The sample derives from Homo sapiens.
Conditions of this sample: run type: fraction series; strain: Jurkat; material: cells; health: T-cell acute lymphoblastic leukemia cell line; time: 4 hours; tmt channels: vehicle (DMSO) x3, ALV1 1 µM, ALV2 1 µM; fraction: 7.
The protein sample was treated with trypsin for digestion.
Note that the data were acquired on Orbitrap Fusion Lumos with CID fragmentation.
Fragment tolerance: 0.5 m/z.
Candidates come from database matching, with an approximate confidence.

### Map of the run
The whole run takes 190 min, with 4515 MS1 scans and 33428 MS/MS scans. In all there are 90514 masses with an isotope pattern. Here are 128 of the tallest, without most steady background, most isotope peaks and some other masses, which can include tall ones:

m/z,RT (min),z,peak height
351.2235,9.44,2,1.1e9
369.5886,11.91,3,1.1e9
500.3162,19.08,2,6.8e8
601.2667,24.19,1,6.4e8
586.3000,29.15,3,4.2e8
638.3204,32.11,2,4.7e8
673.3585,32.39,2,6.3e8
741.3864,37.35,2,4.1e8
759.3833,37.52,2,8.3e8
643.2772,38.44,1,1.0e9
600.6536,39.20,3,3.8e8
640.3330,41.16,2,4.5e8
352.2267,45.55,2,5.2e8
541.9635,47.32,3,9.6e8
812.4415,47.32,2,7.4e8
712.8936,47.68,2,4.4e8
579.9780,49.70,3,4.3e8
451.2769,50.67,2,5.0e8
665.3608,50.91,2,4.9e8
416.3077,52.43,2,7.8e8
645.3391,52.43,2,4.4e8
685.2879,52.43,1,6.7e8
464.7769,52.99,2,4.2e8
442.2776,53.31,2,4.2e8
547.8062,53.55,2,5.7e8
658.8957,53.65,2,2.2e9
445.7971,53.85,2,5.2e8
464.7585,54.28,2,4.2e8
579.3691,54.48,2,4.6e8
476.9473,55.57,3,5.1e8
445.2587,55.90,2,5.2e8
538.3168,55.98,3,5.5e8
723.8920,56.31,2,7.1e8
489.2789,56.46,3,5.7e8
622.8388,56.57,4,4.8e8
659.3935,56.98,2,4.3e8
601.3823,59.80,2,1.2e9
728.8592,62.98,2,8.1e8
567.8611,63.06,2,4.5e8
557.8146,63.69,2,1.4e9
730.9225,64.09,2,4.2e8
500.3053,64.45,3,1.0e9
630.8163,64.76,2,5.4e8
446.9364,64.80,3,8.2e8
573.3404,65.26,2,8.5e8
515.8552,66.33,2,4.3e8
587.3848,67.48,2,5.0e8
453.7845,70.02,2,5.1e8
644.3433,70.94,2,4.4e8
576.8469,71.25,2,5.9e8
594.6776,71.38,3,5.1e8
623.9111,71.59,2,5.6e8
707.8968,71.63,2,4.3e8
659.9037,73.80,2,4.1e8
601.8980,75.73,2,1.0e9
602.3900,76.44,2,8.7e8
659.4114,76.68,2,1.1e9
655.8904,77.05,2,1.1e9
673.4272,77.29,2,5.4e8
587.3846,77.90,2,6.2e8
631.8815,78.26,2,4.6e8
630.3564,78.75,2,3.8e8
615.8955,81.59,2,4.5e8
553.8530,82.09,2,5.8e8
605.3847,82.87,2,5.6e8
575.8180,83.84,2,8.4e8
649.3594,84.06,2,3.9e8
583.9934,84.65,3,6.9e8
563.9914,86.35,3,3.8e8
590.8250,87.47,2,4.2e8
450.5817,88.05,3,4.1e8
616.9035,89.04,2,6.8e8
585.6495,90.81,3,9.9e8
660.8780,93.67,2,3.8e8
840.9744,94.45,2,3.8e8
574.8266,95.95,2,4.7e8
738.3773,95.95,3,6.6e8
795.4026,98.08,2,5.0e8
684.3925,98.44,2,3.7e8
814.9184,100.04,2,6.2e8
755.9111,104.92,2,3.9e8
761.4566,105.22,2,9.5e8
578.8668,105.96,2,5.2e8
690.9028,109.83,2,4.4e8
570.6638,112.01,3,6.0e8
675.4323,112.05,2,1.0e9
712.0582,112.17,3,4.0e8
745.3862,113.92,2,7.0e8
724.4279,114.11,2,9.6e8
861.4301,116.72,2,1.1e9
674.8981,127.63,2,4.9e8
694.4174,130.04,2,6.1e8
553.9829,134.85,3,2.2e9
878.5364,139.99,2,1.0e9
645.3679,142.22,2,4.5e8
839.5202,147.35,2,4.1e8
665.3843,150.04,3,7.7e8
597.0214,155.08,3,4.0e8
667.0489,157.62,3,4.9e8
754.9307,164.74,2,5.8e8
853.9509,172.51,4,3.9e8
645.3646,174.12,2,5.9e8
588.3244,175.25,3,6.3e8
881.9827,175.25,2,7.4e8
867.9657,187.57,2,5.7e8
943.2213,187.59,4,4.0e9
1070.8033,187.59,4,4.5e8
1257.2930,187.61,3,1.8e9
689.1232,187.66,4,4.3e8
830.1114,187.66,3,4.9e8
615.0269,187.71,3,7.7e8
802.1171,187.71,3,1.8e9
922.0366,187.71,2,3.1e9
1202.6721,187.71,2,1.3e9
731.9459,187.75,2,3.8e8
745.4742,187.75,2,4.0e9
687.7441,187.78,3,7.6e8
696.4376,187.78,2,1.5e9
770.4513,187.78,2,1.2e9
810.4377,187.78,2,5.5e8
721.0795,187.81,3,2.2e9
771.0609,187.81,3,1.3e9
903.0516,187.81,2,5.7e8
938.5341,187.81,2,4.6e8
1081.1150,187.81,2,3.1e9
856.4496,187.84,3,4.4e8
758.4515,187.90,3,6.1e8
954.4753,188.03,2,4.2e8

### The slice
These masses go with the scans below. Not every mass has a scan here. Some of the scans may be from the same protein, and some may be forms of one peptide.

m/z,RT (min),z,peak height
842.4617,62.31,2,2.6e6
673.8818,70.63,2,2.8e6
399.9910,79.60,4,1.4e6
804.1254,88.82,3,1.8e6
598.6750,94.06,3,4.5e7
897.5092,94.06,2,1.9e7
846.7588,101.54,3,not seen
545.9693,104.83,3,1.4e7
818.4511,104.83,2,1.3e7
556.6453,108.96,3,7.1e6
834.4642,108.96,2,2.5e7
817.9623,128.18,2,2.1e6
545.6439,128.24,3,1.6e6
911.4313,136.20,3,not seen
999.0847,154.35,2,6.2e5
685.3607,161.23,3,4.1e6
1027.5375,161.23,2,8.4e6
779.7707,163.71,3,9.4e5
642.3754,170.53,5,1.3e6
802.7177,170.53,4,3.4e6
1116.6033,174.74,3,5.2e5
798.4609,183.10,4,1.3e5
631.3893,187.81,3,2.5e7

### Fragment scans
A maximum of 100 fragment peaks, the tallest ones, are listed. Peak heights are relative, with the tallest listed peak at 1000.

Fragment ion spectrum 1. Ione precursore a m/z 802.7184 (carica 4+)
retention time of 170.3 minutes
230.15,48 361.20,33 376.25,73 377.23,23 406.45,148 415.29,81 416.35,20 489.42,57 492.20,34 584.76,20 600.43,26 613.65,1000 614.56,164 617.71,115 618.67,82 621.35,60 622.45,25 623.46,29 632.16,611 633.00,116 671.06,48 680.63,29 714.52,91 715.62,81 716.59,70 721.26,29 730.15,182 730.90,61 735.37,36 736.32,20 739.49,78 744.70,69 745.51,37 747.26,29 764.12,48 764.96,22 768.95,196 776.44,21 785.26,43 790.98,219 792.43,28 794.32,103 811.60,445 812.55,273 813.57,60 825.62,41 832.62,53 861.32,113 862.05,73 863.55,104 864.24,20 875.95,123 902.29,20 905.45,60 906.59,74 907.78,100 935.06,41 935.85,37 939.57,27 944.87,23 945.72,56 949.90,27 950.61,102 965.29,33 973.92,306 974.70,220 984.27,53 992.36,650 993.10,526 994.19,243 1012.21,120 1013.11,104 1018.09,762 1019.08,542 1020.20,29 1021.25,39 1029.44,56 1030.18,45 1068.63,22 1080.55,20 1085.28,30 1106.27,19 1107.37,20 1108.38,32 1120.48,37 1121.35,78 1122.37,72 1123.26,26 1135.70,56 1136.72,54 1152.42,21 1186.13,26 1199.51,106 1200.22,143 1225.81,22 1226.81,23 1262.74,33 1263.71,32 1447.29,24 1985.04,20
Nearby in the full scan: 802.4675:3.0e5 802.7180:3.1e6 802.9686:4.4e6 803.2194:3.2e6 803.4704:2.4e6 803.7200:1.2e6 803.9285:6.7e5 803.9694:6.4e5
Proposed peptide: [+229.1629]-MMENGIK[+229.1629]PVYVFDGK[+229.1629]PPQLK[+229.1629] 0.99
Source protein: Flap endonuclease 1 (FEN1, P39748)
Ions assigned:
613.65: y7 2+
992.36: b13 2+
632.16: b7 2+
811.60: y5 or b10 2+
973.92: y13 2+
768.95: y14 3+
730.15: b9 2+
406.45: y5 2+
1200.22: y15-NH3 2+ or y15-H2O 2+
875.95: y11 2+
861.32: b11 2+
1199.51: b15 2+
863.55: y17 3+
714.52: y4
376.25: y1
744.70: y9 2+
621.35: b3
905.45: b6
489.42: y2
671.06: y8 2+
735.37: b4
492.20: b2
1262.74: b7
361.20: b1
1263.71: b7 isotope
680.63: b8 2+
792.43: b5
600.43: y3-NH3
622.45: b3 isotope
377.23: y1 isotope
1225.81: y7
1152.42: y14 2+
736.32: b4 isotope

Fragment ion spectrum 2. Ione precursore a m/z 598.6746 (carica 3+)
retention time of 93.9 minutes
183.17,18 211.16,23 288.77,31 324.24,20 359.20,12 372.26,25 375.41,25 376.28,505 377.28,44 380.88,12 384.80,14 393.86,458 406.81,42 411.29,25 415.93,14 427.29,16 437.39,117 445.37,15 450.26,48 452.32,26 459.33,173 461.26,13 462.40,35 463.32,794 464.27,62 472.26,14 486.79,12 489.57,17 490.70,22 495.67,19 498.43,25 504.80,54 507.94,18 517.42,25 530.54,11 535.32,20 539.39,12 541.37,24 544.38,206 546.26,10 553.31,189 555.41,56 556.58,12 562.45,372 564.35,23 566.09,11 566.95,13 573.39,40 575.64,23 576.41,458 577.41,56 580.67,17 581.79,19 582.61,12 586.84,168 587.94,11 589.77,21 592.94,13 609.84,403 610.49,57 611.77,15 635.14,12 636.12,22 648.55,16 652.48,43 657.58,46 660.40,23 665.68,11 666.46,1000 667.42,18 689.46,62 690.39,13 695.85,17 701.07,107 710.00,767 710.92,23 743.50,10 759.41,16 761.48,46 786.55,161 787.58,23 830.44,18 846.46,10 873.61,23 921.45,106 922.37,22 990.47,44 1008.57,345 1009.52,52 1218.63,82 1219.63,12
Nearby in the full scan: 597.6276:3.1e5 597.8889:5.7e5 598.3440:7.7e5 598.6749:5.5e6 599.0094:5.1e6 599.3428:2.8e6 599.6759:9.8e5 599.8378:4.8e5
Proposed peptide: [+229.1629]-ELTSTC[+57.0215]SPIISK[+229.1629] 0.99
Source protein: Heat shock 70 kDa protein 4 (HSPA4, P34932)
Ions assigned:
666.46: b10 2+
463.32: y2
710.00: b11 2+
376.28: y1
393.86: y5 2+
576.41: y3
609.84: b9 2+
1008.57: b7
544.38: b8-H2O 2+
553.31: b8 2+
786.55: y5
437.39: y6 2+
701.07: b11-H2O 2+
921.45: b6
1218.63: b9
464.27: y2 isotope
689.46: y4
577.41: y3 isotope
555.41: b3-H2O
504.80: b7 2+
1009.52: b7 isotope
761.48: b5
990.47: b7-H2O
377.28: y1 isotope
573.39: b3
288.77: y3 2+
452.32: b6-H2O 2+
517.42: y7 2+
873.61: y6
660.40: b4
787.58: y5 isotope
922.37: b6 isotope
690.39: y4 isotope
556.58: b3-H2O isotope
1219.63: b9 isotope

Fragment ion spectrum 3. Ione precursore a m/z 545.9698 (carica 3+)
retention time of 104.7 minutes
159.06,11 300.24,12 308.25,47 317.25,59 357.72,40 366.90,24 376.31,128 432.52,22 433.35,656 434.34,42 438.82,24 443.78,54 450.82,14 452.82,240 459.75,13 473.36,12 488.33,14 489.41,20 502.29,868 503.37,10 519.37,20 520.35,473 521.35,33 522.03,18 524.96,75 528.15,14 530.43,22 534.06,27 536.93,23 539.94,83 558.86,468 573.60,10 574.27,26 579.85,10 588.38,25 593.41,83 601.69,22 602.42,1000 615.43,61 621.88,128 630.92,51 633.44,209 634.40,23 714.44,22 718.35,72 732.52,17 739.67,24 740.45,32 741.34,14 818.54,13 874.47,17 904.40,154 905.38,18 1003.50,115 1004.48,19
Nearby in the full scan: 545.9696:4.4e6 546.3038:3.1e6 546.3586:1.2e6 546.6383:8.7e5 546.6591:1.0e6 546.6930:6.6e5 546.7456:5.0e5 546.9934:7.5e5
Proposed peptide: [+229.1629]-C[+57.0215]QEAWVLSGK[+229.1629] 0.99
Source protein: Ran guanine nucleotide release factor (RANGRF, Q9HD47)
Ions assigned:
602.42: b8 2+
502.29: b6 2+
433.35: y2
520.35: y3
558.86: b7 2+
452.82: b5 2+
633.44: y4
904.40: b5
376.31: y1
621.88: b9-H2O 2+
1003.50: b6
593.41: b8-H2O 2+
539.94: precursor-H2O 3+
718.35: b4
317.25: y4 2+
443.78: b5-H2O 2+
630.92: b9 2+
434.34: y2 isotope
357.72: y5-H2O 2+
521.35: y3 isotope
366.90: y5 2+
634.40: y4 isotope
714.44: y5-H2O
1004.48: b6 isotope
905.38: b5 isotope
732.52: y5
159.06: imm(W)

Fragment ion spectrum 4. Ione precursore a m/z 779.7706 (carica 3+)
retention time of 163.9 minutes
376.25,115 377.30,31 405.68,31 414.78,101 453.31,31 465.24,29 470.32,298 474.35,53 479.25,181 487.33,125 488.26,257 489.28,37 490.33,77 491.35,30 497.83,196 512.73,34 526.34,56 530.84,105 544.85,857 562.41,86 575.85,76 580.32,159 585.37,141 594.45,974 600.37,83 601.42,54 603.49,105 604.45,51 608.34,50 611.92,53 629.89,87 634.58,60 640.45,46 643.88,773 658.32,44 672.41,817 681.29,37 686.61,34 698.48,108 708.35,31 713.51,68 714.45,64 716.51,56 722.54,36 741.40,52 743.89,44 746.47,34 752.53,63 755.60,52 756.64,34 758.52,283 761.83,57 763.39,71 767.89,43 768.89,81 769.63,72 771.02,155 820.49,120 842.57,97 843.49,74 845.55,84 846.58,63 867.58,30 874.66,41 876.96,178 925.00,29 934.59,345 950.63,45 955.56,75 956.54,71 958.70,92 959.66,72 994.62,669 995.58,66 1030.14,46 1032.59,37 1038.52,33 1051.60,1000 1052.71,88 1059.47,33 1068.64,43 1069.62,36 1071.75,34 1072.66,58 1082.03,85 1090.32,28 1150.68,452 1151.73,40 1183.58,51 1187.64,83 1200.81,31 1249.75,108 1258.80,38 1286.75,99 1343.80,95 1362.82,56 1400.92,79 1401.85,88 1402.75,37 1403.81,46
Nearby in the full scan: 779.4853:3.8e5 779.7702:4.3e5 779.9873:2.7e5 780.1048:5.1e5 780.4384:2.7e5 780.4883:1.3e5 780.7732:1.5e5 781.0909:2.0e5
Proposed peptide: [+229.1629]-AVGM[+15.9949]HSFLVVGPQALDPVVR 0.99
Source protein: Haloacid dehalogenase-like hydrolase domain-containing protein 3 (HDHD3, Q9BSH5)
Ions assigned:
1051.60: y10
594.45: b9 2+
544.85: b8 2+
672.41: b11 2+
643.88: b10 2+
994.62: y9
1150.68: y11
934.59: b16 2+
470.32: y4
488.26: b7 2+
497.83: y9 2+
876.96: b15 2+
585.37: y5
820.49: b14 2+
698.48: y6
1249.75: y12
414.78: b6 2+
1286.75: b10
1343.80: b11
1052.71: y10 isotope
1082.03: b19 2+
1187.64: b9
575.85: y11 2+
995.58: y9 isotope
526.34: y10 2+
1362.82: y13
755.60: y14 2+
741.40: b5
1151.73: y11 isotope
1032.59: b18 2+
453.31: y4-NH3
867.58: y16 2+

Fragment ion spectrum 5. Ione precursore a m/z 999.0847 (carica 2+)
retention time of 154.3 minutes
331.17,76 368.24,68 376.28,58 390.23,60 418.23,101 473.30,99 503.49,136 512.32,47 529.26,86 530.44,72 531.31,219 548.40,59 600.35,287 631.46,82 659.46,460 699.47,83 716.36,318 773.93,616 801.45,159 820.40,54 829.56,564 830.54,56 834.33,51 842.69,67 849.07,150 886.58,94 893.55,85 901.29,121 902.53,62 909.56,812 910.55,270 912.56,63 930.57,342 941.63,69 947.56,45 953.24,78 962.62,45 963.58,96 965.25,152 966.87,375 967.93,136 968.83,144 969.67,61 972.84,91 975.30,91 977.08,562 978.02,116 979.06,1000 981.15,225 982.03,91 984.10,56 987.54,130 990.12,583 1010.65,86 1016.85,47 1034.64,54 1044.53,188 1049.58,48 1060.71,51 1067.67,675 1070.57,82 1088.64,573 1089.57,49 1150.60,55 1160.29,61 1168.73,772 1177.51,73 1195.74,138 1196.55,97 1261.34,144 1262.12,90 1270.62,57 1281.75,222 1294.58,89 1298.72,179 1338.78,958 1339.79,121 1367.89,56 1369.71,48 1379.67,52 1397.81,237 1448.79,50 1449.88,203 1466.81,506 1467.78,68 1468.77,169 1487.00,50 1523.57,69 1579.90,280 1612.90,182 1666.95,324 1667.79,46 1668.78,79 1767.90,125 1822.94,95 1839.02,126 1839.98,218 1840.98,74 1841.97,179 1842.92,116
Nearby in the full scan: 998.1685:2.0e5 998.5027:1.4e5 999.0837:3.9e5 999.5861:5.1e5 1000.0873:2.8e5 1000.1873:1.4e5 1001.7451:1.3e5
Proposed peptide: [+229.1629]-TSLQGLTGTPLVAGSPIR 0.99
Source protein: Insulin gene enhancer protein ISL-2 (ISL2, Q96A47)
Ions assigned:
1338.78: y14
909.56: y9
1168.73: y12
1067.67: y11
990.12: precursor-H2O 2+
1088.64: b9
829.56: b6
1466.81: y15
659.46: b4
930.57: b7
1666.95: y17
716.36: b5
600.35: y6
1579.90: y16
910.55: y9 isotope
1397.81: b12
1281.75: y13
531.31: b3
1449.88: y15-NH3
1612.90: b15
1298.72: b11
1468.77: b13
801.45: a6
503.49: a3
987.54: b8
1339.79: y14 isotope
418.23: b2
1822.94: b17
529.26: y5
1010.65: y10
699.47: y7 or b5-NH3
631.46: a4
1070.57: b9-H2O
331.17: b1
368.24: y3-NH3
1467.78: y15 isotope
912.56: b7-H2O
390.23: a2
830.54: b6 isotope
1150.60: y12-H2O
1379.67: b12-H2O
1060.71: a9
1448.79: y15-H2O
1089.57: b9 isotope
1049.58: y11-H2O
512.32: y5-NH3
1667.79: y17 isotope

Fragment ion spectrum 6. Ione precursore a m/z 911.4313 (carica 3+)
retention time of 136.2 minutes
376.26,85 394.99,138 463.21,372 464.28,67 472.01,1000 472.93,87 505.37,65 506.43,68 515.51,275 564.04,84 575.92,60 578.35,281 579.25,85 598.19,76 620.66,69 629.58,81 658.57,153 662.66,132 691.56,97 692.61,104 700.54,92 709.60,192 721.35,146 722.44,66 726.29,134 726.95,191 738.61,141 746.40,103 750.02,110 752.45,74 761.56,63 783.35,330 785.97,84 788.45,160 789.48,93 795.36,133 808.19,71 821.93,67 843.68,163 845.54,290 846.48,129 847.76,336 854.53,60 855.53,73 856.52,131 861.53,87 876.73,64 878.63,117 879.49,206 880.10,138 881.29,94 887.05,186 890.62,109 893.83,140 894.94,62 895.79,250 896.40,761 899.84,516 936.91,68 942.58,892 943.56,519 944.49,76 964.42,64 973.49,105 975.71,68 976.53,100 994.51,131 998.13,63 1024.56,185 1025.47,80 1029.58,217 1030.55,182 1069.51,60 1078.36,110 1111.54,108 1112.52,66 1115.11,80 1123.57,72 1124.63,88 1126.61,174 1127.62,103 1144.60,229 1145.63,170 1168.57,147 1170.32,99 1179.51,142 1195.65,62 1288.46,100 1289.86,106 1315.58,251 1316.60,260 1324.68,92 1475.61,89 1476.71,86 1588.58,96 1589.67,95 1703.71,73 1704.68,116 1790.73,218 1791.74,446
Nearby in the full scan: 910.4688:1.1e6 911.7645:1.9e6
Proposed peptide: [+229.1629]-MGSSESTDSGFC[+57.0215]LDSPGPLDSK[+229.1629] 0.99
Source protein: M-phase inducer phosphatase 1 (CDC25A, P30304)
Ions assigned:
472.01: y7 2+
942.58: y7
943.56: y7 isotope
463.21: y2
783.35: y12 2+
845.54: y6
578.35: y3
515.51: y8 2+
1316.60: b11 isotope
1315.58: b11
895.79: b15 2+
1144.60: y9
1790.73: b15
1029.58: y8
709.60: y11 2+
887.05: b15-H2O 2+
1024.56: b8
1126.61: y9-H2O or b20-H2O 2+
1145.63: y9 isotope
788.45: y5
658.57: b11 2+
1168.57: b10
721.35: b5
1179.51: b21 2+
738.61: b12 2+
394.99: y5 2+
846.48: y6 isotope
1111.54: b9
691.56: y4
1588.58: b13
1589.67: b13 isotope
789.48: y5 isotope
700.54: y11-H2O 2+
1475.61: b12
1476.71: b12 isotope
579.25: y3 isotope
376.26: y1
785.97: b13-H2O 2+
629.58: y10 2+
1025.47: b8 isotope
1703.71: b14
464.28: y2 isotope
1112.52: b9 isotope
722.44: b5 isotope
505.37: b3

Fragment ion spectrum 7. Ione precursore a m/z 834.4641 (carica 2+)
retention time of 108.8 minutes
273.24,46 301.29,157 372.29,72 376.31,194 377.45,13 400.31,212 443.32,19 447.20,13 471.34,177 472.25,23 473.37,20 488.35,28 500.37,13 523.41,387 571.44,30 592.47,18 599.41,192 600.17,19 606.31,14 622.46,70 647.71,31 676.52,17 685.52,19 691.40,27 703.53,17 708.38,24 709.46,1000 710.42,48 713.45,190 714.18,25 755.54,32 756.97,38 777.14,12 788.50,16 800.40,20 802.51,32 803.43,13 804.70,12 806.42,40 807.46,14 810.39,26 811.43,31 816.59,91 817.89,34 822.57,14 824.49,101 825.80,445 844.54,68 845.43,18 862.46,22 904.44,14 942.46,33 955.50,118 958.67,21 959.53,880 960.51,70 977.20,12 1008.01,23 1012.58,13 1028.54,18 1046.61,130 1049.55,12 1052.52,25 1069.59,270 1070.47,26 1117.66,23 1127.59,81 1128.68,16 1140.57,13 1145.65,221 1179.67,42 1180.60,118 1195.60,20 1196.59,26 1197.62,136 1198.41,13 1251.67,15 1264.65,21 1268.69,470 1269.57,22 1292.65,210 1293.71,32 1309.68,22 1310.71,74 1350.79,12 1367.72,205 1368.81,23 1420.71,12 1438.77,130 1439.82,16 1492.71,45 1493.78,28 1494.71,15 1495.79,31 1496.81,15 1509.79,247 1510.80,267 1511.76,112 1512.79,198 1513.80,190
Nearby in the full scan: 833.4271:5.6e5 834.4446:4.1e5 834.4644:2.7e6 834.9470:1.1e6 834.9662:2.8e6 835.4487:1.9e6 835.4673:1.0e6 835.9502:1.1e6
Proposed peptide: [+229.1629]-AVAQNMDSVFK[+229.1629] 0.99
Source protein: Rho GTPase-activating protein 4 (ARHGAP4, P98171)
Ions assigned:
709.46: y4
959.53: b7
1268.69: y9
825.80: precursor-H2O 2+
523.41: y2
1069.59: y7
1145.65: b9
400.31: b2
1292.65: b10
1367.72: y10
376.31: y1
599.41: b4
713.45: b5
471.34: b3
301.29: b1
1197.62: y8
1046.61: b8
1180.60: y8-NH3
955.50: y6
824.49: y5
1127.59: b9-H2O
372.29: a2
960.51: b7 isotope
622.46: y3
844.54: b6
710.42: y4 isotope
273.24: a1
1179.67: y8-H2O
806.42: y5-H2O
942.46: b7-NH3
1293.71: b10 isotope
571.44: a4
691.40: y4-H2O
1070.47: y7 isotope
1052.52: y7-NH3
1117.66: a9
1368.81: y10 isotope
472.25: b3 isotope
1269.57: y9 isotope
1264.65: a10
845.43: b6 isotope
377.45: y1 isotope

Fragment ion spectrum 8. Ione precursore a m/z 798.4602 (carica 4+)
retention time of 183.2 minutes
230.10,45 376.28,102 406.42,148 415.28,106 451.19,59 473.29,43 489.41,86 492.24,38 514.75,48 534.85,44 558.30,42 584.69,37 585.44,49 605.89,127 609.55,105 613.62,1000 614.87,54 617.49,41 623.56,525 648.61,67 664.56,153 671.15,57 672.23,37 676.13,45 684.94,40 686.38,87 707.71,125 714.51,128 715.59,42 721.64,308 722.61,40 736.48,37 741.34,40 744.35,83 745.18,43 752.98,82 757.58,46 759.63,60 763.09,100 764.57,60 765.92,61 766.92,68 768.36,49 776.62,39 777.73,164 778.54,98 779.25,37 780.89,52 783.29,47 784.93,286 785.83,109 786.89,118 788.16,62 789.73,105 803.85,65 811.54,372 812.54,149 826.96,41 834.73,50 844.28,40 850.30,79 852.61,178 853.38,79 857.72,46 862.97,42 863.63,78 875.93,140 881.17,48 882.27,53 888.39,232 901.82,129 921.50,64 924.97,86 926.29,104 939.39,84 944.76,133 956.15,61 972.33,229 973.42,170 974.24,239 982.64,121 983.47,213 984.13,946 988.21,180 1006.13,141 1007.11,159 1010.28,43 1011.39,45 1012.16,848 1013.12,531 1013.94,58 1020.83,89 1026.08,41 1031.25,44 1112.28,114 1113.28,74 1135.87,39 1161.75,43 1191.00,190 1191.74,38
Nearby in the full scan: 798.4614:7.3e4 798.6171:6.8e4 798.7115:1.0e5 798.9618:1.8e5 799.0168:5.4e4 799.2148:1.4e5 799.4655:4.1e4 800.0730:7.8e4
Compared with scan 1, the neutral mass is about 17.03 Da lighter. The peaks in common include scan 1's b2, y1, y2, y4, y5 2+, y7 2+ and y11 2+. Moved by the same mass, divided by the ion's charge: that scan's b6 to 888.39, b7 2+ to 623.56, b9 2+ to 721.64, b11 2+ to 852.61, b13 2+ to 983.47.
Proposed peptide: [+229.1629]-MMEN[-17.0265]GIK[+229.1629]PVYVFDGK[+229.1629]PPQLK[+229.1629] 0.70
Source protein: Flap endonuclease 1 (FEN1, P39748), if the peptide is right
Ions assigned:
613.62: y7 2+
1012.16: b14 2+
623.56: b7 2+
811.54: y5
721.64: b9 2+
888.39: b6
983.47: b13 2+
1191.00: b15 2+
852.61: b11 2+
812.54: y5 isotope
406.42: y5 2+
875.93: y11 2+
901.82: b18 3+
714.51: y4
926.29: b12 2+
376.28: y1
489.41: y2
924.97: y12 2+
939.39: b19 3+
715.59: y4 isotope
617.49: y3
492.24: b2

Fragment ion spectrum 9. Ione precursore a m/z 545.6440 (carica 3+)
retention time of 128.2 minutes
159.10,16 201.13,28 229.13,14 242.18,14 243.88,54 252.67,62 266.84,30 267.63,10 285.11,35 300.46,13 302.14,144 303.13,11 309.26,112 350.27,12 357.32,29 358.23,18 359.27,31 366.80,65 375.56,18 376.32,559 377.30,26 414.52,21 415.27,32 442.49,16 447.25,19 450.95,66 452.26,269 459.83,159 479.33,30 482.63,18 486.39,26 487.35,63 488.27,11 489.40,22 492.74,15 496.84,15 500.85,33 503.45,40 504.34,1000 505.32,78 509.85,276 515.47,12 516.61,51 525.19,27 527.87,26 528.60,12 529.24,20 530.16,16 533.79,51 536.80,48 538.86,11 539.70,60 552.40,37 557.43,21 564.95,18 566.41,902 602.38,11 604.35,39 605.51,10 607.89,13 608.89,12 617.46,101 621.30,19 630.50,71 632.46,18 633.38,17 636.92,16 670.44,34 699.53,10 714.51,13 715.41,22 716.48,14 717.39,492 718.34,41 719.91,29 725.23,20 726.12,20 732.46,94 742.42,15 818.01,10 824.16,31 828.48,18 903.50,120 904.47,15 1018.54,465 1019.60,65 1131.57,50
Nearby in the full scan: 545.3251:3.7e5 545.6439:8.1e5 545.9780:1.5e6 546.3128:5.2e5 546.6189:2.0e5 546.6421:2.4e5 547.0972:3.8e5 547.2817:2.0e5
Proposed peptide: [+229.1629]-SADTLWDIQK[+229.1629] 0.99
Source protein: L-lactate dehydrogenase B chain (LDHB, P07195)
Ions assigned:
504.34: y2
566.41: b8 2+
376.32: y1
717.39: b5
1018.54: b7
509.85: b7 2+
452.26: b6 2+
459.83: y5 2+
903.50: b6
309.26: y3 2+
617.46: y3
732.46: y4
505.32: y2 isotope
630.50: b9 2+
1019.60: b7 isotope
366.80: y4 2+
487.35: y2-NH3
1131.57: b8
718.34: b5 isotope
604.35: b4
500.85: b7-H2O 2+
377.30: y1 isotope
715.41: y4-NH3
557.43: b8-H2O 2+
904.47: b6 isotope
488.27: y2-NH3 isotope
605.51: b4 isotope

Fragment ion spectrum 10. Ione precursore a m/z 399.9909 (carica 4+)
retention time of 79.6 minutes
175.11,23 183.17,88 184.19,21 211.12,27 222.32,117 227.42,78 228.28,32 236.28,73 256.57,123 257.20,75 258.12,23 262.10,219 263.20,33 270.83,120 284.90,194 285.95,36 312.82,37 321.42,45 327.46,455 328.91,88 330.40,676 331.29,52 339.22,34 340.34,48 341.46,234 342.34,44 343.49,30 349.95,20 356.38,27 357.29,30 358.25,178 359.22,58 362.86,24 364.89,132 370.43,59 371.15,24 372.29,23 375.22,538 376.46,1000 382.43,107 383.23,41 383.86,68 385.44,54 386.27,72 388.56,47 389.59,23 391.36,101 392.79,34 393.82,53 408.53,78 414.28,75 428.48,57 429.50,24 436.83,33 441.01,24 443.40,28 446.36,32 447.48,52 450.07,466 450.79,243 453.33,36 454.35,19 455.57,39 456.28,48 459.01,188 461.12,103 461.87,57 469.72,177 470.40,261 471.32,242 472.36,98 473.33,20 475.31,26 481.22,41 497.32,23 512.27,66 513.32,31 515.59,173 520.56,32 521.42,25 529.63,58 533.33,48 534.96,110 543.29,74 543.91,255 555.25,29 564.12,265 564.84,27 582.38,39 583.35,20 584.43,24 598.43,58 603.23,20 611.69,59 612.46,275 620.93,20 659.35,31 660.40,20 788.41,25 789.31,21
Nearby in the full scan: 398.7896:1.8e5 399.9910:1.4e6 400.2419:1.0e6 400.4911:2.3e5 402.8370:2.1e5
Proposed peptide: K[+229.1629]LPIQEFHLSR 0.75; or [+229.1629]-KLPIQEFHLSR 0.20
These differ only in where the modification sits.
Source protein: Flap endonuclease 1 (FEN1, P39748)
Ions assigned (best match):
376.46: y9 3+
330.40: y5 2+
375.22: y3
564.12: y9 2+
341.46: b4 2+
262.10: y2
284.90: b3 2+
459.01: y7 2+
358.25: y3-NH3
469.72: b6 2+
515.59: y8 2+
512.27: y4
359.22: y3-NH3 isotope
788.41: y6
175.11: y1

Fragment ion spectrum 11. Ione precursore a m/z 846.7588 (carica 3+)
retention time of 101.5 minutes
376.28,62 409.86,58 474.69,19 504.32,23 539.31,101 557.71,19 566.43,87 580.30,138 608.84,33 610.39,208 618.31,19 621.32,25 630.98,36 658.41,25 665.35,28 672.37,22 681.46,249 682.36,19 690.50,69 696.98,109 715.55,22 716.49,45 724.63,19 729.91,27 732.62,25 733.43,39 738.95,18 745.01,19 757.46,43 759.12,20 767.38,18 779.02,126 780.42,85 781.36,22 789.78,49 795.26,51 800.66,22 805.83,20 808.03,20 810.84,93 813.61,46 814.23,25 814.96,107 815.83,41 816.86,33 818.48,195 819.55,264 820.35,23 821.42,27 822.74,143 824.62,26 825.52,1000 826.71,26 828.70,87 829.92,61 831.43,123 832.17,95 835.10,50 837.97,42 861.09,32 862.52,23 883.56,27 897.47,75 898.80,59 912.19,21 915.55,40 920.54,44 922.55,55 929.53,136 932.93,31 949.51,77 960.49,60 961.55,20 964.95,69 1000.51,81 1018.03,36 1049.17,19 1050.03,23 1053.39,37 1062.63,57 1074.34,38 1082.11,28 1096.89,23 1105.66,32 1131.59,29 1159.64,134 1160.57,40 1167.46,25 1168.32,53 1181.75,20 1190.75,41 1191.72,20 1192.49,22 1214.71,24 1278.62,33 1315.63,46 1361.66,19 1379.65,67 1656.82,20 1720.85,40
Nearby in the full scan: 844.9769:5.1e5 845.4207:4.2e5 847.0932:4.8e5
Proposed peptide: [+229.1629]-VNC[+57.0215]LDENGM[+15.9949]TPLMHAAYK[+229.1629] 0.99
Source protein: Ankyrin repeat and MYND domain-containing protein 2 (ANKMY2, Q8IV38)
Ions assigned:
681.46: y4
610.39: y3
818.48: y5
580.30: y8 2+
929.53: b14 2+
1159.64: y8
831.43: b5
539.31: y2
566.43: b8 2+
1000.51: b16 2+
949.51: y6
690.50: b10 2+
964.95: b15 2+
1379.65: b10
376.28: y1
960.49: b6
1062.63: y7
716.49: b4
1720.85: b13
1160.57: y8 isotope
1278.62: b9
861.09: b13 2+
1105.66: y17 2+
1131.59: b8
1082.11: b17 2+
912.19: y14 2+
961.55: b6 isotope
682.36: y4 isotope

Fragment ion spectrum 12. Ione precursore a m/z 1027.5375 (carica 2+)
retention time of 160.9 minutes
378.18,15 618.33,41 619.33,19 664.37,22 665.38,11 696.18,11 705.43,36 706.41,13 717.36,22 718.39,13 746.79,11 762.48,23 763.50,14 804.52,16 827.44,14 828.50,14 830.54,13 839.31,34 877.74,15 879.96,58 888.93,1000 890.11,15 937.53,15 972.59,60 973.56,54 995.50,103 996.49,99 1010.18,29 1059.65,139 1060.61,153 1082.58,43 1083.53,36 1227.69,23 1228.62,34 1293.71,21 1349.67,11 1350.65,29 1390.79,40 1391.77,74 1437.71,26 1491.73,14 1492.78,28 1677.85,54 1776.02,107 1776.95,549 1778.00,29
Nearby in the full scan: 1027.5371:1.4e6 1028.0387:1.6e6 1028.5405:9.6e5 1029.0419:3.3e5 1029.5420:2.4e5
Proposed peptide: [+229.1629]-TSSISGPLSPAYTGQVPY 0.99
Source protein: Isoform 2 of Spectrin beta chain, non-erythrocytic 1 (SPTBN1, Q01082-3)
Ions assigned:
1059.65: b9
1776.02: b16
995.50: y9
972.59: b8
1082.58: y10
618.33: b4
1390.79: b12
1083.53: y10 isotope
705.43: b5
762.48: b6
1227.69: b11
664.37: y6
619.33: b4 isotope
378.18: y3
827.44: y7
763.50: b6 isotope
706.41: b5 isotope
665.38: y6 isotope

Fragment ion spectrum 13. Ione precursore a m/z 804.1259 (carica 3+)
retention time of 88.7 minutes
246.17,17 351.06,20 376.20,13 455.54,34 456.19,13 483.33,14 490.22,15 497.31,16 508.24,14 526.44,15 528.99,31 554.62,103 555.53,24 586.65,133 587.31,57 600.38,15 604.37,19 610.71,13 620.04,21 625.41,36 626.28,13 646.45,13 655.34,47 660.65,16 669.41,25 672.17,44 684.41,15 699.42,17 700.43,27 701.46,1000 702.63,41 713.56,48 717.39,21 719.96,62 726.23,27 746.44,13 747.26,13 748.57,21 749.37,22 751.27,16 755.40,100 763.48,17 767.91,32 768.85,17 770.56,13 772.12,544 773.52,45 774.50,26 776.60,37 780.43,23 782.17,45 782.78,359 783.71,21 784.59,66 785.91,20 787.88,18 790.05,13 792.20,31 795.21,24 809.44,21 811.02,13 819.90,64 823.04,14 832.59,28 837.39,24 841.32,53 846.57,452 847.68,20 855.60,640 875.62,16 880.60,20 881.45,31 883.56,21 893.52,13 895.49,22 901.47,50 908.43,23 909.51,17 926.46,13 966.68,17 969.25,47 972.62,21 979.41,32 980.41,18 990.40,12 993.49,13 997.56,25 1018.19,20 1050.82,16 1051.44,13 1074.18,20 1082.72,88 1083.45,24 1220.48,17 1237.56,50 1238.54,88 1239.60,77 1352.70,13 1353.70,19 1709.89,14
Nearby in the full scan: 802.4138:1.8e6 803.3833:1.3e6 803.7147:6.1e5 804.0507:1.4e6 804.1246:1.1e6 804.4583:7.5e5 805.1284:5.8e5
Proposed peptide: EK[+229.1629]LIAPVAEEEATVPNNK[+229.1629] 0.99
Source protein: L-lactate dehydrogenase B chain (LDHB, P07195)
Ions assigned:
701.46: y4
855.60: b14 2+
846.57: b14-H2O 2+
755.40: b12 2+ or y17-H2O 3+
784.59: b5
719.96: b11 2+
587.31: y3-NH3
901.47: y6
713.56: b4
655.34: b10 2+
702.63: y4 isotope
881.45: b6
883.56: y6-H2O
972.62: y7

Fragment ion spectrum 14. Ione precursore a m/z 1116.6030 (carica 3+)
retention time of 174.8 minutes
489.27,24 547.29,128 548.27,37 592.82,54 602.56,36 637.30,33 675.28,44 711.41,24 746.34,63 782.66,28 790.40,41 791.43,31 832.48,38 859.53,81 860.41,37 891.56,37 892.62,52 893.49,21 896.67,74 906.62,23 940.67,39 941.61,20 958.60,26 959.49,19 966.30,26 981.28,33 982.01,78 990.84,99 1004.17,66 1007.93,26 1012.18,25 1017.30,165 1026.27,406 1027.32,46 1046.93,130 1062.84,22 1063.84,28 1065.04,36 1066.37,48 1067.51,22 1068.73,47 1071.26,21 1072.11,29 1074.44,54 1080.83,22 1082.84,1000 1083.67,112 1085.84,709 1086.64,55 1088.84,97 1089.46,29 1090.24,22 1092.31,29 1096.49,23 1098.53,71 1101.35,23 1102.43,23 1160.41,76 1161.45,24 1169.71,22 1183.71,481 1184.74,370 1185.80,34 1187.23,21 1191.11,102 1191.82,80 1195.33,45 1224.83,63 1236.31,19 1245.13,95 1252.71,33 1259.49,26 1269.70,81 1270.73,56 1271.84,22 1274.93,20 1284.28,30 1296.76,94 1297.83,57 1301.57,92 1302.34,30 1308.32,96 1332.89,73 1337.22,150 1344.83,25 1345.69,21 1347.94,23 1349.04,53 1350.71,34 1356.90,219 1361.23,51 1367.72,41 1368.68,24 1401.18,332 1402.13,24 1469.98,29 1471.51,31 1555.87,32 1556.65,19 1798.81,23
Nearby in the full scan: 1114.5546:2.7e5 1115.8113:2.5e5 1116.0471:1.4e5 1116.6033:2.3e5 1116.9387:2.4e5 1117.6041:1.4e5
Proposed peptide: [+229.1629]-K[+229.1629]FQDLLSEENESTALPQVLAQPSTSR selected as M+1 0.55; or [+229.1629]-K[+229.1629]FQDLLSEEN[+0.9840]ESTALPQVLAQPSTSR 0.35; or [+229.1629]-K[+229.1629]FQ[+0.9840]DLLSEENESTALPQVLAQPSTSR 0.05
Deamidation and a 13C precursor both add about 1 Da.
Source protein: Serine/threonine-protein kinase Chk2 (CHEK2, O96017)
Ions assigned (best match):
1082.84: b15 2+
1183.71: y11
1026.27: b14 2+
1184.74: y11 isotope
1401.18: b21 2+
1017.30: b14-H2O 2+
1337.22: b20 2+
547.29: y5
990.84: b13 2+
1245.13: b18 2+
1296.76: y12
1301.57: b19 2+
859.53: y8
746.34: y7
1297.83: y12 isotope
1195.33: b17 2+
1367.72: y13
548.27: y5 isotope
860.41: y8 isotope
1555.87: y15
958.60: y9
1368.68: y13 isotope
959.49: y9 isotope

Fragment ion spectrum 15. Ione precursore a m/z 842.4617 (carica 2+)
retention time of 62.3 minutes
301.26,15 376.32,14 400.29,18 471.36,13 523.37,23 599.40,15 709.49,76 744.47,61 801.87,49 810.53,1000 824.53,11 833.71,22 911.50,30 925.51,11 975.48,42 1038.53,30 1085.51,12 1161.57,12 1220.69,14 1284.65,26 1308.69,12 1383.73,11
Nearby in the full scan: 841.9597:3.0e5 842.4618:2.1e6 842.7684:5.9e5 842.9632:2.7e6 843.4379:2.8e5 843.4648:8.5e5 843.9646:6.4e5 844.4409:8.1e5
Compared with scan 7, the neutral mass is about 16.00 Da heavier. Shared peaks include scan 7's b1, b2, b3, b4, y1, y2 and y4. Moved by the same mass: scan 7's b7 to 975.48, b9 to 1161.57, b10 to 1308.69, y9 to 1284.65.
Proposed peptide: [+229.1629]-AVAQNM[+15.9949]DSVFK[+229.1629] 0.99
Source protein: Rho GTPase-activating protein 4 (ARHGAP4, P98171)
Ions assigned:
709.49: y4
975.48: b7
1284.65: y9
523.37: y2
833.71: precursor-H2O 2+
400.29: b2
599.40: b4
301.26: b1
376.32: y1
471.36: b3
1161.57: b9
1308.69: b10

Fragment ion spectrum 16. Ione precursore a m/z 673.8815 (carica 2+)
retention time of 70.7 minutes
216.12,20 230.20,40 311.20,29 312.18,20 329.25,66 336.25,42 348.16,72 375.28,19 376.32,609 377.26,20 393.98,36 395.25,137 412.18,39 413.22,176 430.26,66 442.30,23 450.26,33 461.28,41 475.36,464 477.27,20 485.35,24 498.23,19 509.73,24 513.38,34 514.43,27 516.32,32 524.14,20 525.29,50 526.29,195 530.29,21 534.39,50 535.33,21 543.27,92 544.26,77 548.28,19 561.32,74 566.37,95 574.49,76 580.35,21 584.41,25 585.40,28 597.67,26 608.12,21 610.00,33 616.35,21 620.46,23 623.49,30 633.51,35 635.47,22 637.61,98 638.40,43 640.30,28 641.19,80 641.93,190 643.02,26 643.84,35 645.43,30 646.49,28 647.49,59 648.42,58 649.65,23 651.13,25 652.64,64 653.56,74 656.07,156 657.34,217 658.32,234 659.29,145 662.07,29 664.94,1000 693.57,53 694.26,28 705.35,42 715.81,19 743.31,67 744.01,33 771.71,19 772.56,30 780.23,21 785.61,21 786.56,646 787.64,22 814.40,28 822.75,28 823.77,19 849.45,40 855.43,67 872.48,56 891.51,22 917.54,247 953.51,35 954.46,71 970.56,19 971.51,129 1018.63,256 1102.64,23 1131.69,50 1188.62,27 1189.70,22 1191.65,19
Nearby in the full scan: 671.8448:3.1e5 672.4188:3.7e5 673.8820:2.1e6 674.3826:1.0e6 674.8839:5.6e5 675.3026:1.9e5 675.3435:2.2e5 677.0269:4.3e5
Proposed peptide: QSLTMDPVVK[+229.1629] 0.99
Source protein: Heat shock 70 kDa protein 4 (HSPA4, P34932)
Ions assigned:
664.94: precursor-H2O 2+
786.56: y5
376.32: y1
475.36: y2
1018.63: y7
917.54: y6
658.32: b6-H2O
413.22: b4-NH3
971.51: b9
566.37: y8 2+
543.27: b5-H2O
574.49: y3
561.32: b5
954.46: b9-NH3
855.43: b8-NH3
329.25: b3
430.26: b4
872.48: b8
1131.69: y8
412.18: b4-H2O
953.51: b9-H2O
311.20: b3-H2O
787.64: y5 isotope
377.26: y1 isotope
216.12: b2

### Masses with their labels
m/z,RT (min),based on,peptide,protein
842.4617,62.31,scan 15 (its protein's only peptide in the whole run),[+229.1629]-AVAQNM[+15.9949]DSVFK[+229.1629],ARHGAP4 (rests on one peptide)
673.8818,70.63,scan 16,QSLTMDPVVK[+229.1629],HSPA4
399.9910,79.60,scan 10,K[+229.1629]LPIQEFHLSR (site uncertain),FEN1
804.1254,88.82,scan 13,EK[+229.1629]LIAPVAEEEATVPNNK[+229.1629],LDHB
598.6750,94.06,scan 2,[+229.1629]-ELTSTC[+57.0215]SPIISK[+229.1629],HSPA4
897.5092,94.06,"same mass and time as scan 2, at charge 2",[+229.1629]-ELTSTC[+57.0215]SPIISK[+229.1629],HSPA4
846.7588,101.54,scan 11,[+229.1629]-VNC[+57.0215]LDENGM[+15.9949]TPLMHAAYK[+229.1629],ANKMY2
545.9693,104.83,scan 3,[+229.1629]-C[+57.0215]QEAWVLSGK[+229.1629],RANGRF
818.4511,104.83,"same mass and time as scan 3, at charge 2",[+229.1629]-C[+57.0215]QEAWVLSGK[+229.1629],RANGRF
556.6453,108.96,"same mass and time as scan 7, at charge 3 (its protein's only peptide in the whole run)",[+229.1629]-AVAQNMDSVFK[+229.1629],ARHGAP4 (rests on one peptide)
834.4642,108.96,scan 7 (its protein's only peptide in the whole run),[+229.1629]-AVAQNMDSVFK[+229.1629],ARHGAP4 (rests on one peptide)
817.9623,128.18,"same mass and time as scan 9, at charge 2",[+229.1629]-SADTLWDIQK[+229.1629],LDHB
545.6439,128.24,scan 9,[+229.1629]-SADTLWDIQK[+229.1629],LDHB
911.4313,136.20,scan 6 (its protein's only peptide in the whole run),[+229.1629]-MGSSESTDSGFC[+57.0215]LDSPGPLDSK[+229.1629],CDC25A (rests on one peptide)
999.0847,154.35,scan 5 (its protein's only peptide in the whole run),[+229.1629]-TSLQGLTGTPLVAGSPIR,ISL2 (rests on one peptide)
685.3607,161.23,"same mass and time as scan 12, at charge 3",[+229.1629]-TSSISGPLSPAYTGQVPY,SPTBN1
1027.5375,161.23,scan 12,[+229.1629]-TSSISGPLSPAYTGQVPY,SPTBN1
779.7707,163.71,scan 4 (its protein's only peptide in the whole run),[+229.1629]-AVGM[+15.9949]HSFLVVGPQALDPVVR,HDHD3 (rests on one peptide)
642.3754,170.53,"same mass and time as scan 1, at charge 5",[+229.1629]-MMENGIK[+229.1629]PVYVFDGK[+229.1629]PPQLK[+229.1629],FEN1
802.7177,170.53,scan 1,[+229.1629]-MMENGIK[+229.1629]PVYVFDGK[+229.1629]PPQLK[+229.1629],FEN1
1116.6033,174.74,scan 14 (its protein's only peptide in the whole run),[+229.1629]-K[+229.1629]FQDLLSEENESTALPQVLAQPSTSR selected as M+1 (uncertain),CHEK2 (rests on one peptide)
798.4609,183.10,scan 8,[+229.1629]-MMEN[-17.0265]GIK[+229.1629]PVYVFDGK[+229.1629]PPQLK[+229.1629] (uncertain),"FEN1, if the peptide is right"
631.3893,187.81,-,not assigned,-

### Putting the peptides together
- Scans 1 and 10: 2 peptides of Flap endonuclease 1 (FEN1, P39748). These scans cover residues 74-93 and 201-211 of its 380 residues. Scan 8 may belong here too.
- Scans 2 and 16: 2 peptides of Heat shock 70 kDa protein 4 (HSPA4, P34932). These scans cover residues 755-764 and 774-785 of its 840 residues.
- Scans 9 and 13: 2 peptides of L-lactate dehydrogenase B chain (LDHB, P07195). These scans cover residues 6-23 and 320-329 of its 334 residues.